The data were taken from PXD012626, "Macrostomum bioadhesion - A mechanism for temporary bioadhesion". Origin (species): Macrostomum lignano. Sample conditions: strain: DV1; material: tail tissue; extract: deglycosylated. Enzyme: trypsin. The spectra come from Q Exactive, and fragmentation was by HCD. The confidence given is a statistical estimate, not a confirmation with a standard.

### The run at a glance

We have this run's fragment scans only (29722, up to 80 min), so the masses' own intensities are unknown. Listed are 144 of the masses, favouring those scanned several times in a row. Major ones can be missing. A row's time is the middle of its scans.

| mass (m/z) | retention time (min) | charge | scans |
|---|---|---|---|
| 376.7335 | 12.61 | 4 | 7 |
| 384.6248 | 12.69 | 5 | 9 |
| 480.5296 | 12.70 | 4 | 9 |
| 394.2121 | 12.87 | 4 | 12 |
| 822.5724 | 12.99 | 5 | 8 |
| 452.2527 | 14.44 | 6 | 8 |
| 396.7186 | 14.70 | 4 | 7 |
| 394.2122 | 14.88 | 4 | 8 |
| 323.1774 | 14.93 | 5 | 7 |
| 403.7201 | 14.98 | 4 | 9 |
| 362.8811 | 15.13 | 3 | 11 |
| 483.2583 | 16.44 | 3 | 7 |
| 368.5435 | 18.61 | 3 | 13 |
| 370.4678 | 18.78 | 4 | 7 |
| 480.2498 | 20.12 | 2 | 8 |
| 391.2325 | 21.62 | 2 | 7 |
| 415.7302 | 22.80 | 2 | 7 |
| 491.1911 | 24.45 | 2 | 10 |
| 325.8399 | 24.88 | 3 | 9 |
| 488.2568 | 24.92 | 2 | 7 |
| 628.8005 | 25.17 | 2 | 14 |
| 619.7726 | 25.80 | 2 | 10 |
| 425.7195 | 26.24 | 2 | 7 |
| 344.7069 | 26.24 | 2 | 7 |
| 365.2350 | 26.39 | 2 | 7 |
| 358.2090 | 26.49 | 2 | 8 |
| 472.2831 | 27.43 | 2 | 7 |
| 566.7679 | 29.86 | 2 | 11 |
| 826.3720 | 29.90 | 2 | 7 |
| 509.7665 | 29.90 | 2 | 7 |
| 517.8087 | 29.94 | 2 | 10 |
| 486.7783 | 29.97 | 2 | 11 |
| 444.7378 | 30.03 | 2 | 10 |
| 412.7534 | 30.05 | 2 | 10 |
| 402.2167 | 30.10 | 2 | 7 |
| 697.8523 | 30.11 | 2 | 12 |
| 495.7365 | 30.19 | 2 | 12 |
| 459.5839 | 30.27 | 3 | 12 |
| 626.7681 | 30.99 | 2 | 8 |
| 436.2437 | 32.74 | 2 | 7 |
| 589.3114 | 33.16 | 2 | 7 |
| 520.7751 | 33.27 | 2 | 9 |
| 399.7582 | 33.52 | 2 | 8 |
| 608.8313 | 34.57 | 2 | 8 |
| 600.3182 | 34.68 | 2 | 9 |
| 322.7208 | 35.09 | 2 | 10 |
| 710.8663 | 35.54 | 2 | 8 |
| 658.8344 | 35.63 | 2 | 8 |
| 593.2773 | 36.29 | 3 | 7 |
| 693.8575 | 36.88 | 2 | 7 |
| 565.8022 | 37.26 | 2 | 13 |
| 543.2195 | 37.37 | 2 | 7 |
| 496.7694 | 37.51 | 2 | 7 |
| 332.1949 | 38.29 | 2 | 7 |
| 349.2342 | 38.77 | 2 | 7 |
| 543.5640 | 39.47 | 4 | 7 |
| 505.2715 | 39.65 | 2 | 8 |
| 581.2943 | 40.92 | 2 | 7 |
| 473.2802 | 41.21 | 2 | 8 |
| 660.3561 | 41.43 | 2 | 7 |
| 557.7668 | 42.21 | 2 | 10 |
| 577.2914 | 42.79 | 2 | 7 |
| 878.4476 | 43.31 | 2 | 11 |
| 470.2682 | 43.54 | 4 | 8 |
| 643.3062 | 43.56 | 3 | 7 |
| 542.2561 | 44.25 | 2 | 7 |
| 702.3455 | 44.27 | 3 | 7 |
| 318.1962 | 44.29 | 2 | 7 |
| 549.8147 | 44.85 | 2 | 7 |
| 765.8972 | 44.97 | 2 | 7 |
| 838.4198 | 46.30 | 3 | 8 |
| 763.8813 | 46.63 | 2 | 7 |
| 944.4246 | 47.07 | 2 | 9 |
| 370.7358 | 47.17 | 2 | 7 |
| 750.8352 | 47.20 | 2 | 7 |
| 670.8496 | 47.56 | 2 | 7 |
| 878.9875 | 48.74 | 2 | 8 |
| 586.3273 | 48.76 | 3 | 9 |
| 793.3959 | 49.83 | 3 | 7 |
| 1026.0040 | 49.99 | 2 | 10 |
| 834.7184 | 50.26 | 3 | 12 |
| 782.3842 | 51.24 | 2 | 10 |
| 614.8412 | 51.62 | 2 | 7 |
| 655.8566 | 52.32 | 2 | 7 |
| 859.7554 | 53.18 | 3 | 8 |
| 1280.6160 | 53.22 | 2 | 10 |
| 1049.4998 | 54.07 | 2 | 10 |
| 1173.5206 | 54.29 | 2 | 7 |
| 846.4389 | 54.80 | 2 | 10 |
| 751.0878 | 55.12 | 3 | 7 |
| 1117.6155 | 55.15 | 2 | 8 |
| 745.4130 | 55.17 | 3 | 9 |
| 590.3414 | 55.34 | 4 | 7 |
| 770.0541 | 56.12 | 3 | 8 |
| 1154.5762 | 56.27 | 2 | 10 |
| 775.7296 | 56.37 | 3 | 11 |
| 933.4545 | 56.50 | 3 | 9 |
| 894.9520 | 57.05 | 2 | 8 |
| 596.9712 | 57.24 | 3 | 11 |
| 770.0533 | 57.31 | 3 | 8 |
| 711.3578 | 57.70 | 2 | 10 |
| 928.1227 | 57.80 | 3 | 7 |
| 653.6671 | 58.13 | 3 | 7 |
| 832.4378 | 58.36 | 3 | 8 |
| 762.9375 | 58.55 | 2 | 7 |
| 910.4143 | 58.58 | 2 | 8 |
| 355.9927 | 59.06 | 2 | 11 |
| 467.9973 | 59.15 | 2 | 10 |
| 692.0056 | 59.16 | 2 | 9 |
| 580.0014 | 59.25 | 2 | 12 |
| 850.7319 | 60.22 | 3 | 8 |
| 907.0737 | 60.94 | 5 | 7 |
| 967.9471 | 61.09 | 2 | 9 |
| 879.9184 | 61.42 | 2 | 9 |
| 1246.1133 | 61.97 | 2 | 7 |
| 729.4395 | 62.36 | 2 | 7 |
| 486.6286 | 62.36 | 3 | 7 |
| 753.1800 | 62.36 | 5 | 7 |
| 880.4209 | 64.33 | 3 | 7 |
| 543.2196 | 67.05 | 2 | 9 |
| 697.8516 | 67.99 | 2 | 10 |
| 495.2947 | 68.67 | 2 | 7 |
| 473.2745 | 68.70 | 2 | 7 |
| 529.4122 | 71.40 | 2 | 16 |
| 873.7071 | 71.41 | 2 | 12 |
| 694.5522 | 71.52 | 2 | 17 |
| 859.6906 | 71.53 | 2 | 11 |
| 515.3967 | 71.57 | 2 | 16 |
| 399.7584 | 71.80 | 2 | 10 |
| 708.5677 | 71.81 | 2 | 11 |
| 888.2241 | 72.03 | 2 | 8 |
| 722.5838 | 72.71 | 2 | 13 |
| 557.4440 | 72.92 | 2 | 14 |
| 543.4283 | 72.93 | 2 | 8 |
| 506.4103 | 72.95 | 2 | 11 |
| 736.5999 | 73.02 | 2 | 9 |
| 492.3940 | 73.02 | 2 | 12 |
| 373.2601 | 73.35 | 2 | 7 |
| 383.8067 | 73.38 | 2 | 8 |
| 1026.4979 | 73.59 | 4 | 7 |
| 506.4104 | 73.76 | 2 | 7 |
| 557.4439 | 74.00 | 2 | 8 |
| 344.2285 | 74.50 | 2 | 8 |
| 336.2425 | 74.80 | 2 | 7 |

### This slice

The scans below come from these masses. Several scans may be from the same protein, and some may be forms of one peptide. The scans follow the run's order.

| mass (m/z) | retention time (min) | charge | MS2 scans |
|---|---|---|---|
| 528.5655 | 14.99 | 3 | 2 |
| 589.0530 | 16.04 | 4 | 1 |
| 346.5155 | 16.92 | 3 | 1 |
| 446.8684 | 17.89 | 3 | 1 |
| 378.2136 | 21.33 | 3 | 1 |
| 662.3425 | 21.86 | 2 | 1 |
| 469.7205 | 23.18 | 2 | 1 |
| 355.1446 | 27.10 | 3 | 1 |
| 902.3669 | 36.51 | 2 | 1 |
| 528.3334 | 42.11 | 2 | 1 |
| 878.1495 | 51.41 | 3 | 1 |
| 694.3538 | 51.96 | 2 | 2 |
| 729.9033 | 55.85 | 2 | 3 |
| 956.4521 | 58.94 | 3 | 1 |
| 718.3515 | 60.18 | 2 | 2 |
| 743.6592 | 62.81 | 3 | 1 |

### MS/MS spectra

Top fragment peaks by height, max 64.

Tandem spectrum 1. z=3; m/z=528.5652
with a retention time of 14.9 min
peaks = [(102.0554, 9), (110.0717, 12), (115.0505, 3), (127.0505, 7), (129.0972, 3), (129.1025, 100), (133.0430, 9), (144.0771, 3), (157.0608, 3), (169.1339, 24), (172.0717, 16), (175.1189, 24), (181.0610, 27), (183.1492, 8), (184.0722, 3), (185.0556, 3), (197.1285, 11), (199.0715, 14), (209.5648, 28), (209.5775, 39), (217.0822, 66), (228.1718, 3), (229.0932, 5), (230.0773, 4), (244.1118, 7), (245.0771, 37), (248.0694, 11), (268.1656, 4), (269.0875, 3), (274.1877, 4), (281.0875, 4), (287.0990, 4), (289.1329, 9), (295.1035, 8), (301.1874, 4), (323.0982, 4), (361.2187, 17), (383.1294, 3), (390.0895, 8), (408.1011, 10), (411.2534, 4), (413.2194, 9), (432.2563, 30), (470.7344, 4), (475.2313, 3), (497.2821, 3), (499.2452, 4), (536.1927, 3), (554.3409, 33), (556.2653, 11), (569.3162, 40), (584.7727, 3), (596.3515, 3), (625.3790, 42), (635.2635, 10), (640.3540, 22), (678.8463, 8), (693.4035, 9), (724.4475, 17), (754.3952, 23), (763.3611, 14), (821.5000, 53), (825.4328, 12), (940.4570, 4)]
Match: DENGGGGGDANAHASVR (99%)
Peak annotations: 102.0554: imm. E, 110.0717: imm. H, 172.0717: int(GGG), 175.1189: y1, 217.0822: a2, 229.0932: int(NGG), 230.0773: int(GGD), 245.0771: b2, 274.1877: y2, 287.0990: int(GGGD), 361.2187: y3, 413.2194: y8++, 432.2563: y4, 470.7344: y9++, 499.2452: y10++, 556.2653: y12++, 569.3162: y5, 584.7727: y13++, 640.3540: y6, 754.3952: y7, 825.4328: y8, 940.4570: y9
Probable second peptide in the scan: KVC[+57.0215]SC[+57.0215]KPVAPRPGK, charge 3, m/z 528.62; its peaks: 228.1718: b2, 301.1874: y3, 475.2313: b4, 554.3409: y5, 625.3790: y6, 635.2635: b5, 724.4475: y7, 763.3611: b6, 821.5000: y8

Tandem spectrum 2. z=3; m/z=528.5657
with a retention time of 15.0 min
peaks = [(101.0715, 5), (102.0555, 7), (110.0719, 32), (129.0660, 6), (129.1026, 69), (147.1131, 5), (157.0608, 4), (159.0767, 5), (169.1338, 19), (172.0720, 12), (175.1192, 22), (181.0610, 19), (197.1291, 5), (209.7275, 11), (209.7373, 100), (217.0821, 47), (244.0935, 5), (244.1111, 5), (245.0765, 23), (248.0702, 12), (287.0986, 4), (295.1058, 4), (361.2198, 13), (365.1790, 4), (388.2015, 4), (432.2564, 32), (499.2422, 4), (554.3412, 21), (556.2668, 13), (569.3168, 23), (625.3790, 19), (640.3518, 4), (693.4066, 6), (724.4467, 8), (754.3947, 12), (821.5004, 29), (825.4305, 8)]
The same precursor as scan 1 and at about the same time. Shared peaks include that scan's y3, y4, y5, y6, y7, y8, y10++ and y12++.
Match: DENGGGGGDANAHASVR (99%)
Peak annotations: 102.0555: imm. E, 110.0719: imm. H, 172.0720: int(GGG), 175.1192: y1, 217.0821: a2, 244.0935: int(GDA), 245.0765: b2, 287.0986: int(GGGD), 361.2198: y3, 432.2564: y4, 499.2422: y10++, 556.2668: y12++, 569.3168: y5, 640.3518: y6, 754.3947: y7, 825.4305: y8
Probable second peptide in the scan: KVC[+57.0215]SC[+57.0215]KPVAPRPGK, charge 3, m/z 528.62; its peaks: 147.1131: y1, 388.2015: b3, 554.3412: y5, 625.3790: y6, 724.4467: y7, 821.5004: y8

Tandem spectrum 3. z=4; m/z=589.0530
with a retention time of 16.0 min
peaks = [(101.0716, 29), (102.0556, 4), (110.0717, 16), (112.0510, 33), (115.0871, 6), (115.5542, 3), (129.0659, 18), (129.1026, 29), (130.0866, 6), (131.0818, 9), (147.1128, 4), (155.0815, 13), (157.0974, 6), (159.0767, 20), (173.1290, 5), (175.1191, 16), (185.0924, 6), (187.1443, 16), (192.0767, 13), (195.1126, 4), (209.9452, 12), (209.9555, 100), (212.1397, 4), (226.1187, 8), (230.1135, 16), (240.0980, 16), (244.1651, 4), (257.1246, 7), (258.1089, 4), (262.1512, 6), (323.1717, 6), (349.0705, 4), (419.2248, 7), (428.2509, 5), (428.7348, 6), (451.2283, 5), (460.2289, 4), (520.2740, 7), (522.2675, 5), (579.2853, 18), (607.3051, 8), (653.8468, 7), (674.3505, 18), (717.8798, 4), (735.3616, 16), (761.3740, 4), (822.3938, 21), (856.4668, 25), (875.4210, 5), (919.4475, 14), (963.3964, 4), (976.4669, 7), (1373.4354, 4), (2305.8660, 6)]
Match: KRPTSSAQPPQQAGPSGASTGSGAK (90%)
Peak annotations: 101.0716: imm. Q, 129.1026: y1-H2O, 130.0866: y1-NH3, 147.1128: y1, 226.1187: int(AGP), 257.1246: int(QAG), 323.1717: int(QPP), 419.2248: y5, 428.7348: b8++, 451.2283: int(QPPQ), 460.2289: y11++, 520.2740: y6, 522.2675: int(PPQQA), 579.2853: y14-H2O++, 607.3051: y7, 653.8468: b12++, 717.8798: b14++, 735.3616: y9, 822.3938: y10, 856.4668: b8, 919.4475: y11, 976.4669: y12

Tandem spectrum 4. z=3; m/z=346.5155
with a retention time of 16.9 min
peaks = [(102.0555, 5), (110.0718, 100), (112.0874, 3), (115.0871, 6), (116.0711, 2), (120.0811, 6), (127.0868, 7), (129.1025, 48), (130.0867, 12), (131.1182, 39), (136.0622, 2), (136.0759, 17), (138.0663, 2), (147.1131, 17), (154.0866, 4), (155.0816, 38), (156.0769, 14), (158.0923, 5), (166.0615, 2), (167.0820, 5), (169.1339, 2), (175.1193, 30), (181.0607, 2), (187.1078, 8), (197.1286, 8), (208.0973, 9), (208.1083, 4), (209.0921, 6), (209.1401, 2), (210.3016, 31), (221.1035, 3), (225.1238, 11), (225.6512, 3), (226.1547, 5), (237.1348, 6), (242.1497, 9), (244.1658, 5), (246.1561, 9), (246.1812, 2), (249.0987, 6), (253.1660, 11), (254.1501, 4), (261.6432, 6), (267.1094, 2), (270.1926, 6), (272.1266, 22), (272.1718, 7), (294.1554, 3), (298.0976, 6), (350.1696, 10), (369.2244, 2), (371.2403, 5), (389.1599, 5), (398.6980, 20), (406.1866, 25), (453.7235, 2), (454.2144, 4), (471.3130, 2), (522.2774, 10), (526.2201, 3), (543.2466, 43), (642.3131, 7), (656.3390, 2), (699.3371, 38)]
Match: LQPGVHC[+57.0215]AR (99%)
Peak annotations: 110.0718: imm. H, 112.0874: imm. R-NH3, 127.0868: int(PG-CO), 155.0816: int(PG), 158.0923: y1-NH3, 175.1193: y1, 209.1401: int(VH-CO), 225.1238: b2-NH3, 237.1348: int(VH), 242.1497: b2, 246.1561: y2, 254.1501: int(PGV), 272.1266: y4++, 294.1554: int(GVH), 298.0976: int(HC[+57.0215]), 350.1696: y6++, 389.1599: y3-NH3, 398.6980: y7++, 406.1866: y3, 454.2144: y8-NH3++, 526.2201: y4-NH3, 543.2466: y4, 642.3131: y5, 699.3371: y6

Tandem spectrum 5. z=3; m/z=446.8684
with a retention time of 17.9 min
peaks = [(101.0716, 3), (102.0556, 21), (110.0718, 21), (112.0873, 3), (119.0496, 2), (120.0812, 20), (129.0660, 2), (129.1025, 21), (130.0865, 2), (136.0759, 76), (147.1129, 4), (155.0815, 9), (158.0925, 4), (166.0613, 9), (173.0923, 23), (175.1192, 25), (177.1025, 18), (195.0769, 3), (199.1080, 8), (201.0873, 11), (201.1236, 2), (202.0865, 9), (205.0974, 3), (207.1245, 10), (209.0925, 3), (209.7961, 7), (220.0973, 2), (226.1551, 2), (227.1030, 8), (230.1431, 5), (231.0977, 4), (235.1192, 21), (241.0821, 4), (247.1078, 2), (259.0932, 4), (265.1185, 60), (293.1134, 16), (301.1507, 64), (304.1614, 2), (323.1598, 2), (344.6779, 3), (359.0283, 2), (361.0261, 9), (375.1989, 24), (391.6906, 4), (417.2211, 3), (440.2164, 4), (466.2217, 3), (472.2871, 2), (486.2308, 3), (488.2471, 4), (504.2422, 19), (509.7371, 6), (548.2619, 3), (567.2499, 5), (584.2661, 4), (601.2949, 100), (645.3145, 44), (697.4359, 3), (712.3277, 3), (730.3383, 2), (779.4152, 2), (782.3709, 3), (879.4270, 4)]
Match: AEEEPHPMNQR at M+1 (99%)
Peak annotations: 101.0716: imm. Q, 102.0556: imm. E, 110.0718: imm. H, 112.0873: imm. R-NH3, 158.0925: y1-NH3, 173.0923: a2, 175.1192: y1, 201.0873: b2, 323.1598: y5++, 391.6906: y6++, 417.2211: y3, 440.2164: y7++, 548.2619: y4, 645.3145: y5, 782.3709: y6, 879.4270: y7

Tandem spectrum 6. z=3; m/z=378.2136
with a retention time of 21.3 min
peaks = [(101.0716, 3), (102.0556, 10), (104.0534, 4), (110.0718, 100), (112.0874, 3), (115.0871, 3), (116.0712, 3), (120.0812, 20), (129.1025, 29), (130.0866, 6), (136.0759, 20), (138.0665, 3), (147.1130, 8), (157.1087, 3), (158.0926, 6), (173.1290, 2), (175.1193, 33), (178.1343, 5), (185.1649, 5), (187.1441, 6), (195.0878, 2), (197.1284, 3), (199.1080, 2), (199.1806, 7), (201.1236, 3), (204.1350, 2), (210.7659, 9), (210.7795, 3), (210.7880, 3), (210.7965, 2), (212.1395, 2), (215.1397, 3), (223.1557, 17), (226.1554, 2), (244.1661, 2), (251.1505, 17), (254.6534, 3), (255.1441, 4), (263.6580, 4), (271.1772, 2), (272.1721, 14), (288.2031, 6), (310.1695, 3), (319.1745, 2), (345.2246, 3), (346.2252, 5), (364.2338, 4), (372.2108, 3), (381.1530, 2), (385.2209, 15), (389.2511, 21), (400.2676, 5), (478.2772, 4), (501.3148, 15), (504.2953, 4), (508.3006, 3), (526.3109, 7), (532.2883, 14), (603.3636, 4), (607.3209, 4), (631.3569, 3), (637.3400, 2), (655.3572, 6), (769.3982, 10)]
Match: HLINEHTIR (99%)
Peak annotations: 102.0556: imm. E, 110.0718: imm. H, 112.0874: imm. R-NH3, 157.1087: y1-H2O, 158.0926: y1-NH3, 175.1193: y1, 187.1441: int(TI-CO), 197.1284: int(TI-H2O), 215.1397: int(TI), 223.1557: a2, 251.1505: b2, 254.6534: y4-H2O++, 255.1441: y4-NH3++, 263.6580: y4++, 271.1772: y2-NH3, 288.2031: y2, 319.1745: y5-H2O++, 346.2252: b3-H2O, 364.2338: b3, 372.2108: parent-H2O+++, 381.1530: int(NEH), 389.2511: y3, 478.2772: b4, 508.3006: y4-H2O, 526.3109: y4, 607.3209: b5, 637.3400: y5-H2O, 655.3572: y5, 769.3982: y6

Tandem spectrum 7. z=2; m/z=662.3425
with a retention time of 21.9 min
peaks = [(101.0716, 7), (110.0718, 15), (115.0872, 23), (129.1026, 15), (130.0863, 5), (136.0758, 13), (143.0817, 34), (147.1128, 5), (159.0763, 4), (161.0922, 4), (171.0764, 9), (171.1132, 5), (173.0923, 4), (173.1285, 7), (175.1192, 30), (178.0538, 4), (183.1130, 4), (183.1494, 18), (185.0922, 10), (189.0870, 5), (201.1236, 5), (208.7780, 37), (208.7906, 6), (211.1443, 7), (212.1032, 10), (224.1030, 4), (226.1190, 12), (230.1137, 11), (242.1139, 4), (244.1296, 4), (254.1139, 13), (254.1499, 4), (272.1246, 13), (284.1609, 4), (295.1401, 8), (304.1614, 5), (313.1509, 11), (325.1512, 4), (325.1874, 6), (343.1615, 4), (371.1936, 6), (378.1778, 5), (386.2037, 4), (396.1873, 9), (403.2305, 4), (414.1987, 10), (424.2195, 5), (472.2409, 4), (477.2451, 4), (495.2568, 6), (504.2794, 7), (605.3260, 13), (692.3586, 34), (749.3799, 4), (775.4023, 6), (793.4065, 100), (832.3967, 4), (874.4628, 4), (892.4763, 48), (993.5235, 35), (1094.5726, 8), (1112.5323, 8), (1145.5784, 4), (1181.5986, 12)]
Match: AASTTVTSTTVER (99%)
Peak annotations: 115.0872: a2, 143.0817: b2, 159.0763: int(AS), 161.0922: int(ST-CO), 171.0764: int(ST-H2O), 173.1285: int(TV-CO), 175.1192: y1, 183.1130: int(TV-H2O), 189.0870: int(ST), 201.1236: int(TV), 212.1032: b3-H2O, 230.1137: b3, 304.1614: y2, 313.1509: b4-H2O, 386.2037: y3-NH3, 403.2305: y3, 414.1987: b5-H2O, 504.2794: y4, 605.3260: y5, 692.3586: y6, 775.4023: y7-H2O, 793.4065: y7, 874.4628: y8-H2O, 892.4763: y8, 993.5235: y9, 1094.5726: y10, 1181.5986: y11

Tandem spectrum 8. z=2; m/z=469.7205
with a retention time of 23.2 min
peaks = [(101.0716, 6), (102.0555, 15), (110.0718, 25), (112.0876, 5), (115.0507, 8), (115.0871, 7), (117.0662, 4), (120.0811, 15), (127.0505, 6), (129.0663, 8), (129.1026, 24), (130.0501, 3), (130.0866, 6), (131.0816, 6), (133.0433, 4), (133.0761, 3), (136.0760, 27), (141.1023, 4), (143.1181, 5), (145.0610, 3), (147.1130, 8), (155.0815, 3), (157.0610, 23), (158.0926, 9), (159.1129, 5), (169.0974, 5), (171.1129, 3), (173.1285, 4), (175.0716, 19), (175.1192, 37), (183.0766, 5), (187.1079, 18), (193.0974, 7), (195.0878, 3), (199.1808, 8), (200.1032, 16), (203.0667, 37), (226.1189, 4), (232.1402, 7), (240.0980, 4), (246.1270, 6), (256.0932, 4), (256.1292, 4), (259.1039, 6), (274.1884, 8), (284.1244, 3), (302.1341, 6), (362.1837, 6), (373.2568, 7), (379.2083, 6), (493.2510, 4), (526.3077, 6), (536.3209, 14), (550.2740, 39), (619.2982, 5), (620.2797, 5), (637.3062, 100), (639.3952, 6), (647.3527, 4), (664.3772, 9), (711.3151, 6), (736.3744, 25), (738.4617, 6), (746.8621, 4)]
Match: SDVSGNFGR (99%)
Peak annotations: 112.0876: imm. R-NH3, 117.0662: int(SG-CO), 120.0811: imm. F, 127.0505: int(SG-H2O), 145.0610: int(SG), 158.0926: y1-NH3, 159.1129: int(VS-CO), 169.0974: int(VS-H2O), 175.0716: a2, 175.1192: y1, 187.1079: int(VS), 203.0667: b2, 232.1402: y2, 259.1039: int(SGN), 284.1244: b3-H2O, 302.1341: b3, 362.1837: y3-NH3, 379.2083: y3, 493.2510: y4, 550.2740: y5, 619.2982: y6-H2O, 620.2797: y6-NH3, 637.3062: y6, 736.3744: y7

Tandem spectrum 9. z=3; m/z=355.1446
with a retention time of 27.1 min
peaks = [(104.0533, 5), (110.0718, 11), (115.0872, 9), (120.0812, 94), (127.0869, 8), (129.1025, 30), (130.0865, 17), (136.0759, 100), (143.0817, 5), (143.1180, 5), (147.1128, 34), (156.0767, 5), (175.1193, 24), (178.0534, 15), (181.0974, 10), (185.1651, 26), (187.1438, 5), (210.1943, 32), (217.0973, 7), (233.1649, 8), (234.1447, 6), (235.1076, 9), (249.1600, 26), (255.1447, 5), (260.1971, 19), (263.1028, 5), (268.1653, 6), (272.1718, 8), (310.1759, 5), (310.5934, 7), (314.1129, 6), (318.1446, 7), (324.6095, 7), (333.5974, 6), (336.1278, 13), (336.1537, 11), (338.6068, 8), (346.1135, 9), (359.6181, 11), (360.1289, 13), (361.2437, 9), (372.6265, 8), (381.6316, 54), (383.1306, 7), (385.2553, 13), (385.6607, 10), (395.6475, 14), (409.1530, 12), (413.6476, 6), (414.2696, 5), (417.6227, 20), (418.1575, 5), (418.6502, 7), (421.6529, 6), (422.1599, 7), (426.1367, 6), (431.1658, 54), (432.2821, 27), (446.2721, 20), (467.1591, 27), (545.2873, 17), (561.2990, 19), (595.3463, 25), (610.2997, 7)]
Match: no peptide assigned

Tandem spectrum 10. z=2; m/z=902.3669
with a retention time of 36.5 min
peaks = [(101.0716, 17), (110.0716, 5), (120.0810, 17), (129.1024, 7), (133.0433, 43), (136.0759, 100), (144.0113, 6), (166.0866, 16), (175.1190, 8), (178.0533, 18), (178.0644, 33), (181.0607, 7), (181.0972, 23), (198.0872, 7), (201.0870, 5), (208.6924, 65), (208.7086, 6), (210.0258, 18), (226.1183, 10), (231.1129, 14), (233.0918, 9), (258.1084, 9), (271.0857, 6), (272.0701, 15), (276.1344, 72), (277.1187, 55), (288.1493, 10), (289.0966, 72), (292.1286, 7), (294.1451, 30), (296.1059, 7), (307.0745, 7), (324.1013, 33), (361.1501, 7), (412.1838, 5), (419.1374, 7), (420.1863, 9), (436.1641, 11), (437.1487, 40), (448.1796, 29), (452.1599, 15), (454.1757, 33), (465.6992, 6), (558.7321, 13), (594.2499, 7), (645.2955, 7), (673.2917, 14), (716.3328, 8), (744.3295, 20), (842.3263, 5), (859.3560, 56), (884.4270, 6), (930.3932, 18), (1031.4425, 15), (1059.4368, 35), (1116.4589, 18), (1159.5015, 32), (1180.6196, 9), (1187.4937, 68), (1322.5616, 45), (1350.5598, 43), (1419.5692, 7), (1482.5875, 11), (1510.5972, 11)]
Match: no reliable match

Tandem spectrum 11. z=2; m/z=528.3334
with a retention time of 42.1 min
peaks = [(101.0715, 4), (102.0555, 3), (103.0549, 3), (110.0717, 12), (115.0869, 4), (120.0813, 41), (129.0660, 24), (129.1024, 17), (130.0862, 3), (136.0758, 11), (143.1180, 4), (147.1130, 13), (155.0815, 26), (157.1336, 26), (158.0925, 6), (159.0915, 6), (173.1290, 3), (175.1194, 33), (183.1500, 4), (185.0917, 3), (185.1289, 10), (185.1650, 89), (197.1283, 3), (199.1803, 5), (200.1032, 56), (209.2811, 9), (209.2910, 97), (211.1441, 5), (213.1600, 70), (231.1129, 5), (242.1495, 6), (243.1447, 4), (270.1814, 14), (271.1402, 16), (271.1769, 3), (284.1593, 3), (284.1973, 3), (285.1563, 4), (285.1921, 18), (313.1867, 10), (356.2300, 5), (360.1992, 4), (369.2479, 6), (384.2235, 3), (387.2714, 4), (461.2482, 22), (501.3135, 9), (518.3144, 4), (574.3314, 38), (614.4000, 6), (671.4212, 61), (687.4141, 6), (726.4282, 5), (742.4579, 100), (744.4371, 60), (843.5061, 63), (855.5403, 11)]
Match: VLVGILTANR (99%)
Peak annotations: 158.0925: y1-NH3, 175.1194: y1, 185.1650: a2, 213.1600: b2, 270.1814: int(LVG), 284.1973: int(GIL), 360.1992: y3, 369.2479: b4, 461.2482: y4, 574.3314: y5, 687.4141: y6, 726.4282: y7-H2O, 744.4371: y7, 843.5061: y8

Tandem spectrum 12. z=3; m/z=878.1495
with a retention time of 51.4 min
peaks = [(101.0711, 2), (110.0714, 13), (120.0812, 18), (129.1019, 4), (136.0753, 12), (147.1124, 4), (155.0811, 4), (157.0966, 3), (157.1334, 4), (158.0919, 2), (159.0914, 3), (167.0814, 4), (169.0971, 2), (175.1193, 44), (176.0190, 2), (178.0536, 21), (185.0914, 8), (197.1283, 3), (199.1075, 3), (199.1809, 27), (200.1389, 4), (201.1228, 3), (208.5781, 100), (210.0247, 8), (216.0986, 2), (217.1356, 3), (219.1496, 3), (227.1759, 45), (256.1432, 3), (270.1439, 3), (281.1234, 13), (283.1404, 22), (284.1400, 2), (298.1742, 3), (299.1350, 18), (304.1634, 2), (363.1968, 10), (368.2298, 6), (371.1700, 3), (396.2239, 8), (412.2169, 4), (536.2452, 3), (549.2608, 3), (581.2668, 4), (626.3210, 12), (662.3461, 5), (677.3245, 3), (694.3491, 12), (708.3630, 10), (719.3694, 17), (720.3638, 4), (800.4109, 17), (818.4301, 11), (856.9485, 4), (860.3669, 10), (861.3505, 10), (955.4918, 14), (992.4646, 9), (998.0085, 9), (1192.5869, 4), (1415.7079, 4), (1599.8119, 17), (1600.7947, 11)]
Match: no peptide assigned

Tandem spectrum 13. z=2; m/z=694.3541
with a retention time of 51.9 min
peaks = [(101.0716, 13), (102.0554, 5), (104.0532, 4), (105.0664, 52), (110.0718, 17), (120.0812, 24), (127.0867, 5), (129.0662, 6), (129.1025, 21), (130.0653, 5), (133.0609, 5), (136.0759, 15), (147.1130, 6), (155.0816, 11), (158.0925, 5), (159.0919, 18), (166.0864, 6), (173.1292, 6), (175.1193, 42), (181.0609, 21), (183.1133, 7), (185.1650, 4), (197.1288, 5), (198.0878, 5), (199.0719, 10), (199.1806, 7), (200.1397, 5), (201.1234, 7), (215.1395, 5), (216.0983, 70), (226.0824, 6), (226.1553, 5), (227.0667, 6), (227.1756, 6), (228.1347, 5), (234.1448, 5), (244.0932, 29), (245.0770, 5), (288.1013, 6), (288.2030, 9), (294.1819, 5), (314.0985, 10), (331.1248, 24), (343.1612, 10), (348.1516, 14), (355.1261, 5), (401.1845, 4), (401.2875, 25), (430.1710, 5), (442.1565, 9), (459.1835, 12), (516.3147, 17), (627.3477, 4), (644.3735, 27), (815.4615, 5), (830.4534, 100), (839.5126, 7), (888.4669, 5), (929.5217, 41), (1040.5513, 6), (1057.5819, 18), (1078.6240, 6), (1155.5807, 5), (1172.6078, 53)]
Match: SQDQVWQDLLR (99%)
Peak annotations: 101.0716: imm. Q, 158.0925: y1-NH3, 159.0919: imm. W, 175.1193: y1, 198.0878: b2-H2O, 199.0719: b2-NH3, 199.1806: int(LL-CO), 200.1397: int(QV-CO), 216.0983: b2, 227.1756: int(LL), 228.1347: int(QV), 244.0932: int(QD), 288.2030: y2, 314.0985: b3-NH3, 331.1248: b3, 343.1612: int(DQV), 401.2875: y3, 430.1710: int(WQD), 442.1565: b4-NH3, 459.1835: b4, 516.3147: y4, 627.3477: y5-NH3, 644.3735: y5, 830.4534: y6, 929.5217: y7, 1040.5513: y8-NH3, 1057.5819: y8, 1155.5807: y9-NH3, 1172.6078: y9

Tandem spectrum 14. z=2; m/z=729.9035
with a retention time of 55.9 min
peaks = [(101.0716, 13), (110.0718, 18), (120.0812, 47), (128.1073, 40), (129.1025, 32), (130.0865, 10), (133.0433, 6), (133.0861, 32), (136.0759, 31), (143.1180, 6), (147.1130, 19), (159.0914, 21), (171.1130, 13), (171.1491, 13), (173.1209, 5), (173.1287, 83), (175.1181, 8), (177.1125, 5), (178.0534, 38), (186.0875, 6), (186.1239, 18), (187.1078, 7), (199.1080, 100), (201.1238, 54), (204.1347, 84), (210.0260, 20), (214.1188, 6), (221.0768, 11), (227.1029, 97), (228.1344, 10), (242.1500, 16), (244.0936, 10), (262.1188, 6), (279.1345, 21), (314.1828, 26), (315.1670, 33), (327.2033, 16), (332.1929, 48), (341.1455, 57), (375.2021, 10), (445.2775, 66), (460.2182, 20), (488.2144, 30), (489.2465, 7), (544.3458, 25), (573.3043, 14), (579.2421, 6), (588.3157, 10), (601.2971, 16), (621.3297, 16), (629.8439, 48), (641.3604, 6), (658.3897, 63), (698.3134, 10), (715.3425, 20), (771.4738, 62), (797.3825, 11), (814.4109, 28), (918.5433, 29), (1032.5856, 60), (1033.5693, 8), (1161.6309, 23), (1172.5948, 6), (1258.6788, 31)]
Match: VTPENFLNVLQGK (99%)
Peak annotations: 101.0716: imm. Q, 120.0812: imm. F, 129.1025: y1-H2O, 130.0865: y1-NH3, 147.1130: y1, 171.1130: int(TP-CO), 173.1287: a2, 186.0875: int(QG), 186.1239: y2-H2O, 187.1078: y2-NH3, 199.1080: int(TP), 201.1238: b2, 204.1347: y2, 214.1188: int(NV), 227.1029: int(PE), 228.1344: int(LN), 242.1500: int(LQ), 244.0936: int(EN), 262.1188: int(NF), 314.1828: y3-H2O, 315.1670: y3-NH3, 327.2033: int(LNV), 332.1929: y3, 341.1455: int(PEN), 375.2021: int(NFL), 445.2775: y4, 488.2144: int(PENF), 489.2465: int(NFLN), 544.3458: y5, 601.2971: int(PENFL), 621.3297: y11-NH3++, 629.8439: y11++, 641.3604: y6-NH3, 658.3897: y6, 715.3425: int(PENFLN), 771.4738: y7, 918.5433: y8, 1032.5856: y9, 1161.6309: y10, 1258.6788: y11

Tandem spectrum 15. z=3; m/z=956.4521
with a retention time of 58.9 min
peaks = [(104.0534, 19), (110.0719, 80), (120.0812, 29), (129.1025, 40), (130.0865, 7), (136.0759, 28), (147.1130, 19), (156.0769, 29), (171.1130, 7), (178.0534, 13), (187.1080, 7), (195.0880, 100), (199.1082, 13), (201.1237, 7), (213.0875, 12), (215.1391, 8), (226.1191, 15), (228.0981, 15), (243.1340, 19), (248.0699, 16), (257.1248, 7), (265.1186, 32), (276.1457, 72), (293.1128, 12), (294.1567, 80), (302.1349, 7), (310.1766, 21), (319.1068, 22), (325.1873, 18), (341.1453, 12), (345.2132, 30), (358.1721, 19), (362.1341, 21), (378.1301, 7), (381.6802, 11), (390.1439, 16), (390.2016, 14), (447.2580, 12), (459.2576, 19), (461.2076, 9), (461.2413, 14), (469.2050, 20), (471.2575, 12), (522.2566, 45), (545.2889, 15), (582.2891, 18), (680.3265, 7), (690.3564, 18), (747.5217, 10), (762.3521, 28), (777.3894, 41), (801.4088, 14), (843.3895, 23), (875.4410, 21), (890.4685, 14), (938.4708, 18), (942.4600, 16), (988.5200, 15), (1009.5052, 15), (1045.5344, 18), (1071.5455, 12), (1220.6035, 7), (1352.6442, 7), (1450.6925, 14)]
Match: HGVPENQIITMMYDDIAHNVENPTK at M+1 (90%)
Peak annotations: 104.0534: imm. M, 110.0719: imm. H, 129.1025: y1-H2O, 130.0865: y1-NH3, 136.0759: imm. Y, 147.1130: y1, 171.1130: int(PT-CO), 195.0880: b2, 199.1082: int(PT), 215.1391: int(IT), 276.1457: b3-H2O, 294.1567: b3, 341.1453: int(PEN), 345.2132: y3, 381.6802: b7++, 459.2576: y4, 469.2050: int(PENQ), 545.2889: b10++, 582.2891: int(PENQI), 762.3521: b7, 801.4088: y7, 875.4410: b8, 938.4708: y8, 988.5200: b9, 1009.5052: y9, 1220.6035: b11, 1352.6442: y12

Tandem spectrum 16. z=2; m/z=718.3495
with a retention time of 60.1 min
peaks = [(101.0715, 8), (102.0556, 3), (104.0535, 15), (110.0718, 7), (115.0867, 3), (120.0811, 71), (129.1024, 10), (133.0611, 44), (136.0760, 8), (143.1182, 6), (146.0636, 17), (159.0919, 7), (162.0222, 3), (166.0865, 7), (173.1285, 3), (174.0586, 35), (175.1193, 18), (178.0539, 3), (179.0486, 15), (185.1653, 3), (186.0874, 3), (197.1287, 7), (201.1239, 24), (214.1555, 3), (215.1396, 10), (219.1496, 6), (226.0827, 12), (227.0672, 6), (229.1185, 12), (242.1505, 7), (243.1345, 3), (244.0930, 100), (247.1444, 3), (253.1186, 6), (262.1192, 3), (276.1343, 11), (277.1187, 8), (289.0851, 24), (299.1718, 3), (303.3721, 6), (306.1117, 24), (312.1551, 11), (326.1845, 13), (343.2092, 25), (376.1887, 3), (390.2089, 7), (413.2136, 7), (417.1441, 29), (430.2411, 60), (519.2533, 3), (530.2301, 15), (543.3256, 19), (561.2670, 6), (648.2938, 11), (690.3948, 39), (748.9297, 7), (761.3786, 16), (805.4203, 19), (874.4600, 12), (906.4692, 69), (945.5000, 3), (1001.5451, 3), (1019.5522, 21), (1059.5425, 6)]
Match: [+42.0106]-MDQITDFISPAR (99%)
Peak annotations: 101.0715: imm. Q, 104.0535: imm. M, 120.0811: imm. F, 146.0636: a1, 173.1285: int(IS-CO), 174.0586: b1, 175.1193: y1, 197.1287: int(IT-H2O), 201.1239: int(IS), 214.1555: int(QI-CO), 215.1396: int(IT), 242.1505: int(QI), 244.0930: int(DQ), 289.0851: b2, 326.1845: y3-NH3, 343.2092: y3, 413.2136: y4-NH3, 417.1441: b3, 430.2411: y4, 530.2301: b4, 543.3256: y5, 690.3948: y6, 805.4203: y7, 906.4692: y8, 1001.5451: y9-H2O, 1019.5522: y9
Probable second peptide in the scan: DLFNALLEESAGR, charge 2, m/z 717.87; its peaks: 229.1185: b2, 376.1887: b3, 390.2089: y4, 519.2533: y5, 561.2670: b5, 648.2938: y6, 761.3786: y7, 874.4600: y8, 945.5000: y9, 1059.5425: y10

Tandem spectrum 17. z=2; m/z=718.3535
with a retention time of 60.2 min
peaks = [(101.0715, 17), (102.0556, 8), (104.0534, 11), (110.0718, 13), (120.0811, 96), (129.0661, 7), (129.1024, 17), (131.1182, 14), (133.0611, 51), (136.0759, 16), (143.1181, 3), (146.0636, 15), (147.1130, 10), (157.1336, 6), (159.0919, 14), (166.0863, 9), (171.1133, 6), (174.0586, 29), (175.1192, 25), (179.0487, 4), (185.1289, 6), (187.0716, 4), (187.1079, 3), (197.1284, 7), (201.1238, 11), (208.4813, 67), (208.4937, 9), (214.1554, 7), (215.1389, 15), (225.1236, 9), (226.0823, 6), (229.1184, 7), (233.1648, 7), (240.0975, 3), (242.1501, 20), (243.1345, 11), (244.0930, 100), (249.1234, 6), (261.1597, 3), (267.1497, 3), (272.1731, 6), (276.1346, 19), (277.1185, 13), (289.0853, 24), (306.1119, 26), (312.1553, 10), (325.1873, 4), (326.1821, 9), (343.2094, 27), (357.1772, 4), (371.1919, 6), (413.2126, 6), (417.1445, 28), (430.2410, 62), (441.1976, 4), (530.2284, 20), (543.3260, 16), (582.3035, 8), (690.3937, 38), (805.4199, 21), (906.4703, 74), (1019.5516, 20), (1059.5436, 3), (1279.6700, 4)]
Same precursor as scan 16 and at about the same time. Recurring here: scan 16's y1, y3, y4, y5, y6, y7, y8 and y9.
Match: [+42.0106]-MDQITDFISPAR (90%)
Peak annotations: 101.0715: imm. Q, 104.0534: imm. M, 120.0811: imm. F, 146.0636: a1, 174.0586: b1, 175.1192: y1, 197.1284: int(IT-H2O), 201.1238: int(IS), 214.1554: int(QI-CO), 215.1389: int(IT), 233.1648: int(FI-CO), 242.1501: int(QI), 244.0930: int(DQ), 261.1597: int(FI), 289.0853: b2, 326.1821: y3-NH3, 343.2094: y3, 357.1772: int(DQI), 413.2126: y4-NH3, 417.1445: b3, 430.2410: y4, 530.2284: b4, 543.3260: y5, 690.3937: y6, 805.4199: y7, 906.4703: y8, 1019.5516: y9

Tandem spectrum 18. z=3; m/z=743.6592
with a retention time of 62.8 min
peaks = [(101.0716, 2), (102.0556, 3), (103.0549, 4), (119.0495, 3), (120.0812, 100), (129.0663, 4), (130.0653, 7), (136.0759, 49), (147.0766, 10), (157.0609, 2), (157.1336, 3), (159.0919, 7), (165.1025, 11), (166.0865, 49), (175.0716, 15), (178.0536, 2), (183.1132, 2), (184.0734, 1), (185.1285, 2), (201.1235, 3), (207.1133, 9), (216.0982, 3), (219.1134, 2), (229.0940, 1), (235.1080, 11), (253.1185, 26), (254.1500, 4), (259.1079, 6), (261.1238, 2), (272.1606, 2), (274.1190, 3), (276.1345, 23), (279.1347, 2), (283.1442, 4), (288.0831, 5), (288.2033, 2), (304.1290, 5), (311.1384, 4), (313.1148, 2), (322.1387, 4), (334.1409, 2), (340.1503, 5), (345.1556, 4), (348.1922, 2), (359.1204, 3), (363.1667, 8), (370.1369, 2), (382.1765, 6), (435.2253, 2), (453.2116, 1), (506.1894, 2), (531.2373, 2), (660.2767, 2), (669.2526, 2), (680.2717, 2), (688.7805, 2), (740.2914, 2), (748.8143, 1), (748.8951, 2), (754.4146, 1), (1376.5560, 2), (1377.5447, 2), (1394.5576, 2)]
Match: unassigned

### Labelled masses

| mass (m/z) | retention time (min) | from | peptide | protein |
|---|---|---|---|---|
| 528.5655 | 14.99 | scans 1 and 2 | DENGGGGGDANAHASVR | PH domain-containing protein (A0A267GMF9) |
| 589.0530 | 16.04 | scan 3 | KRPTSSAQPPQQAGPSGASTGSGAK | RYDR_ITPR domain-containing protein (A0A1I8HB99) |
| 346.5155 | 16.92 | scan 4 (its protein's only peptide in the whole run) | LQPGVHC[+57.0215]AR | Valine--tRNA ligase (A0A267E400) (rests on one peptide) |
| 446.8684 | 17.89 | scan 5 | AEEEPHPMNQR at M+1 | RYDR_ITPR domain-containing protein (A0A1I8HB99) |
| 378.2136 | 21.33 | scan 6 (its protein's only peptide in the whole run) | HLINEHTIR | C-terminal-binding protein 2 (A0A267GNT8) (rests on one peptide) |
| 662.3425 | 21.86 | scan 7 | AASTTVTSTTVER | PH domain-containing protein (A0A267GMF9) |
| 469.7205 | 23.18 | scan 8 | SDVSGNFGR | Annexin (A0A1I8JGD2) |
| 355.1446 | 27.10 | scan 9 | no label | - |
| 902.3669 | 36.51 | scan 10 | no label | - |
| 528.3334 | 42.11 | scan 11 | VLVGILTANR | Annexin (A0A1I8JGD2) |
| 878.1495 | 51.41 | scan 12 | no label | - |
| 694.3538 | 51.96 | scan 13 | SQDQVWQDLLR | ADK_lid domain-containing protein (A0A1I8J1K1) |
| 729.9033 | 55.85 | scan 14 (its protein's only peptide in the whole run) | VTPENFLNVLQGK | Hemoglobinase (A0A267DPL3) (or a close relative) (rests on one peptide) |
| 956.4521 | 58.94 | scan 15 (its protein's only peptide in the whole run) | HGVPENQIITMMYDDIAHNVENPTK at M+1 | Hemoglobinase (A0A267DPL3) (or a close relative) (rests on one peptide) |
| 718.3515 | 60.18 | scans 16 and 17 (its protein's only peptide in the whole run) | [+42.0106]-MDQITDFISPAR | Protein transport protein Sec61 subunit gamma (A0A267ECV8) (rests on one peptide) |
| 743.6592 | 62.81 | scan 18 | no label | - |

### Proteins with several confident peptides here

- Scans 1, 2 and 7: 2 peptides of PH domain-containing protein (BOX15_Mlig004333g1, A0A267GMF9). These scans cover residues 185-201 and 229-241 of its 918 residues.
- Scans 3 and 5: 2 peptides of RYDR_ITPR domain-containing protein (A0A1I8HB99). These scans cover residues 765-775 and 1425-1449 of its 2311 residues.
- Scans 8 and 11: 2 peptides of Annexin (A0A1I8JGD2). These scans cover residues 138-156 of its 314 residues.
- Scans 14 and 15: 2 peptides of Hemoglobinase (BOX15_Mlig022794g3, A0A267DPL3). These scans cover residues 77-101 and 126-138 of its 444 residues.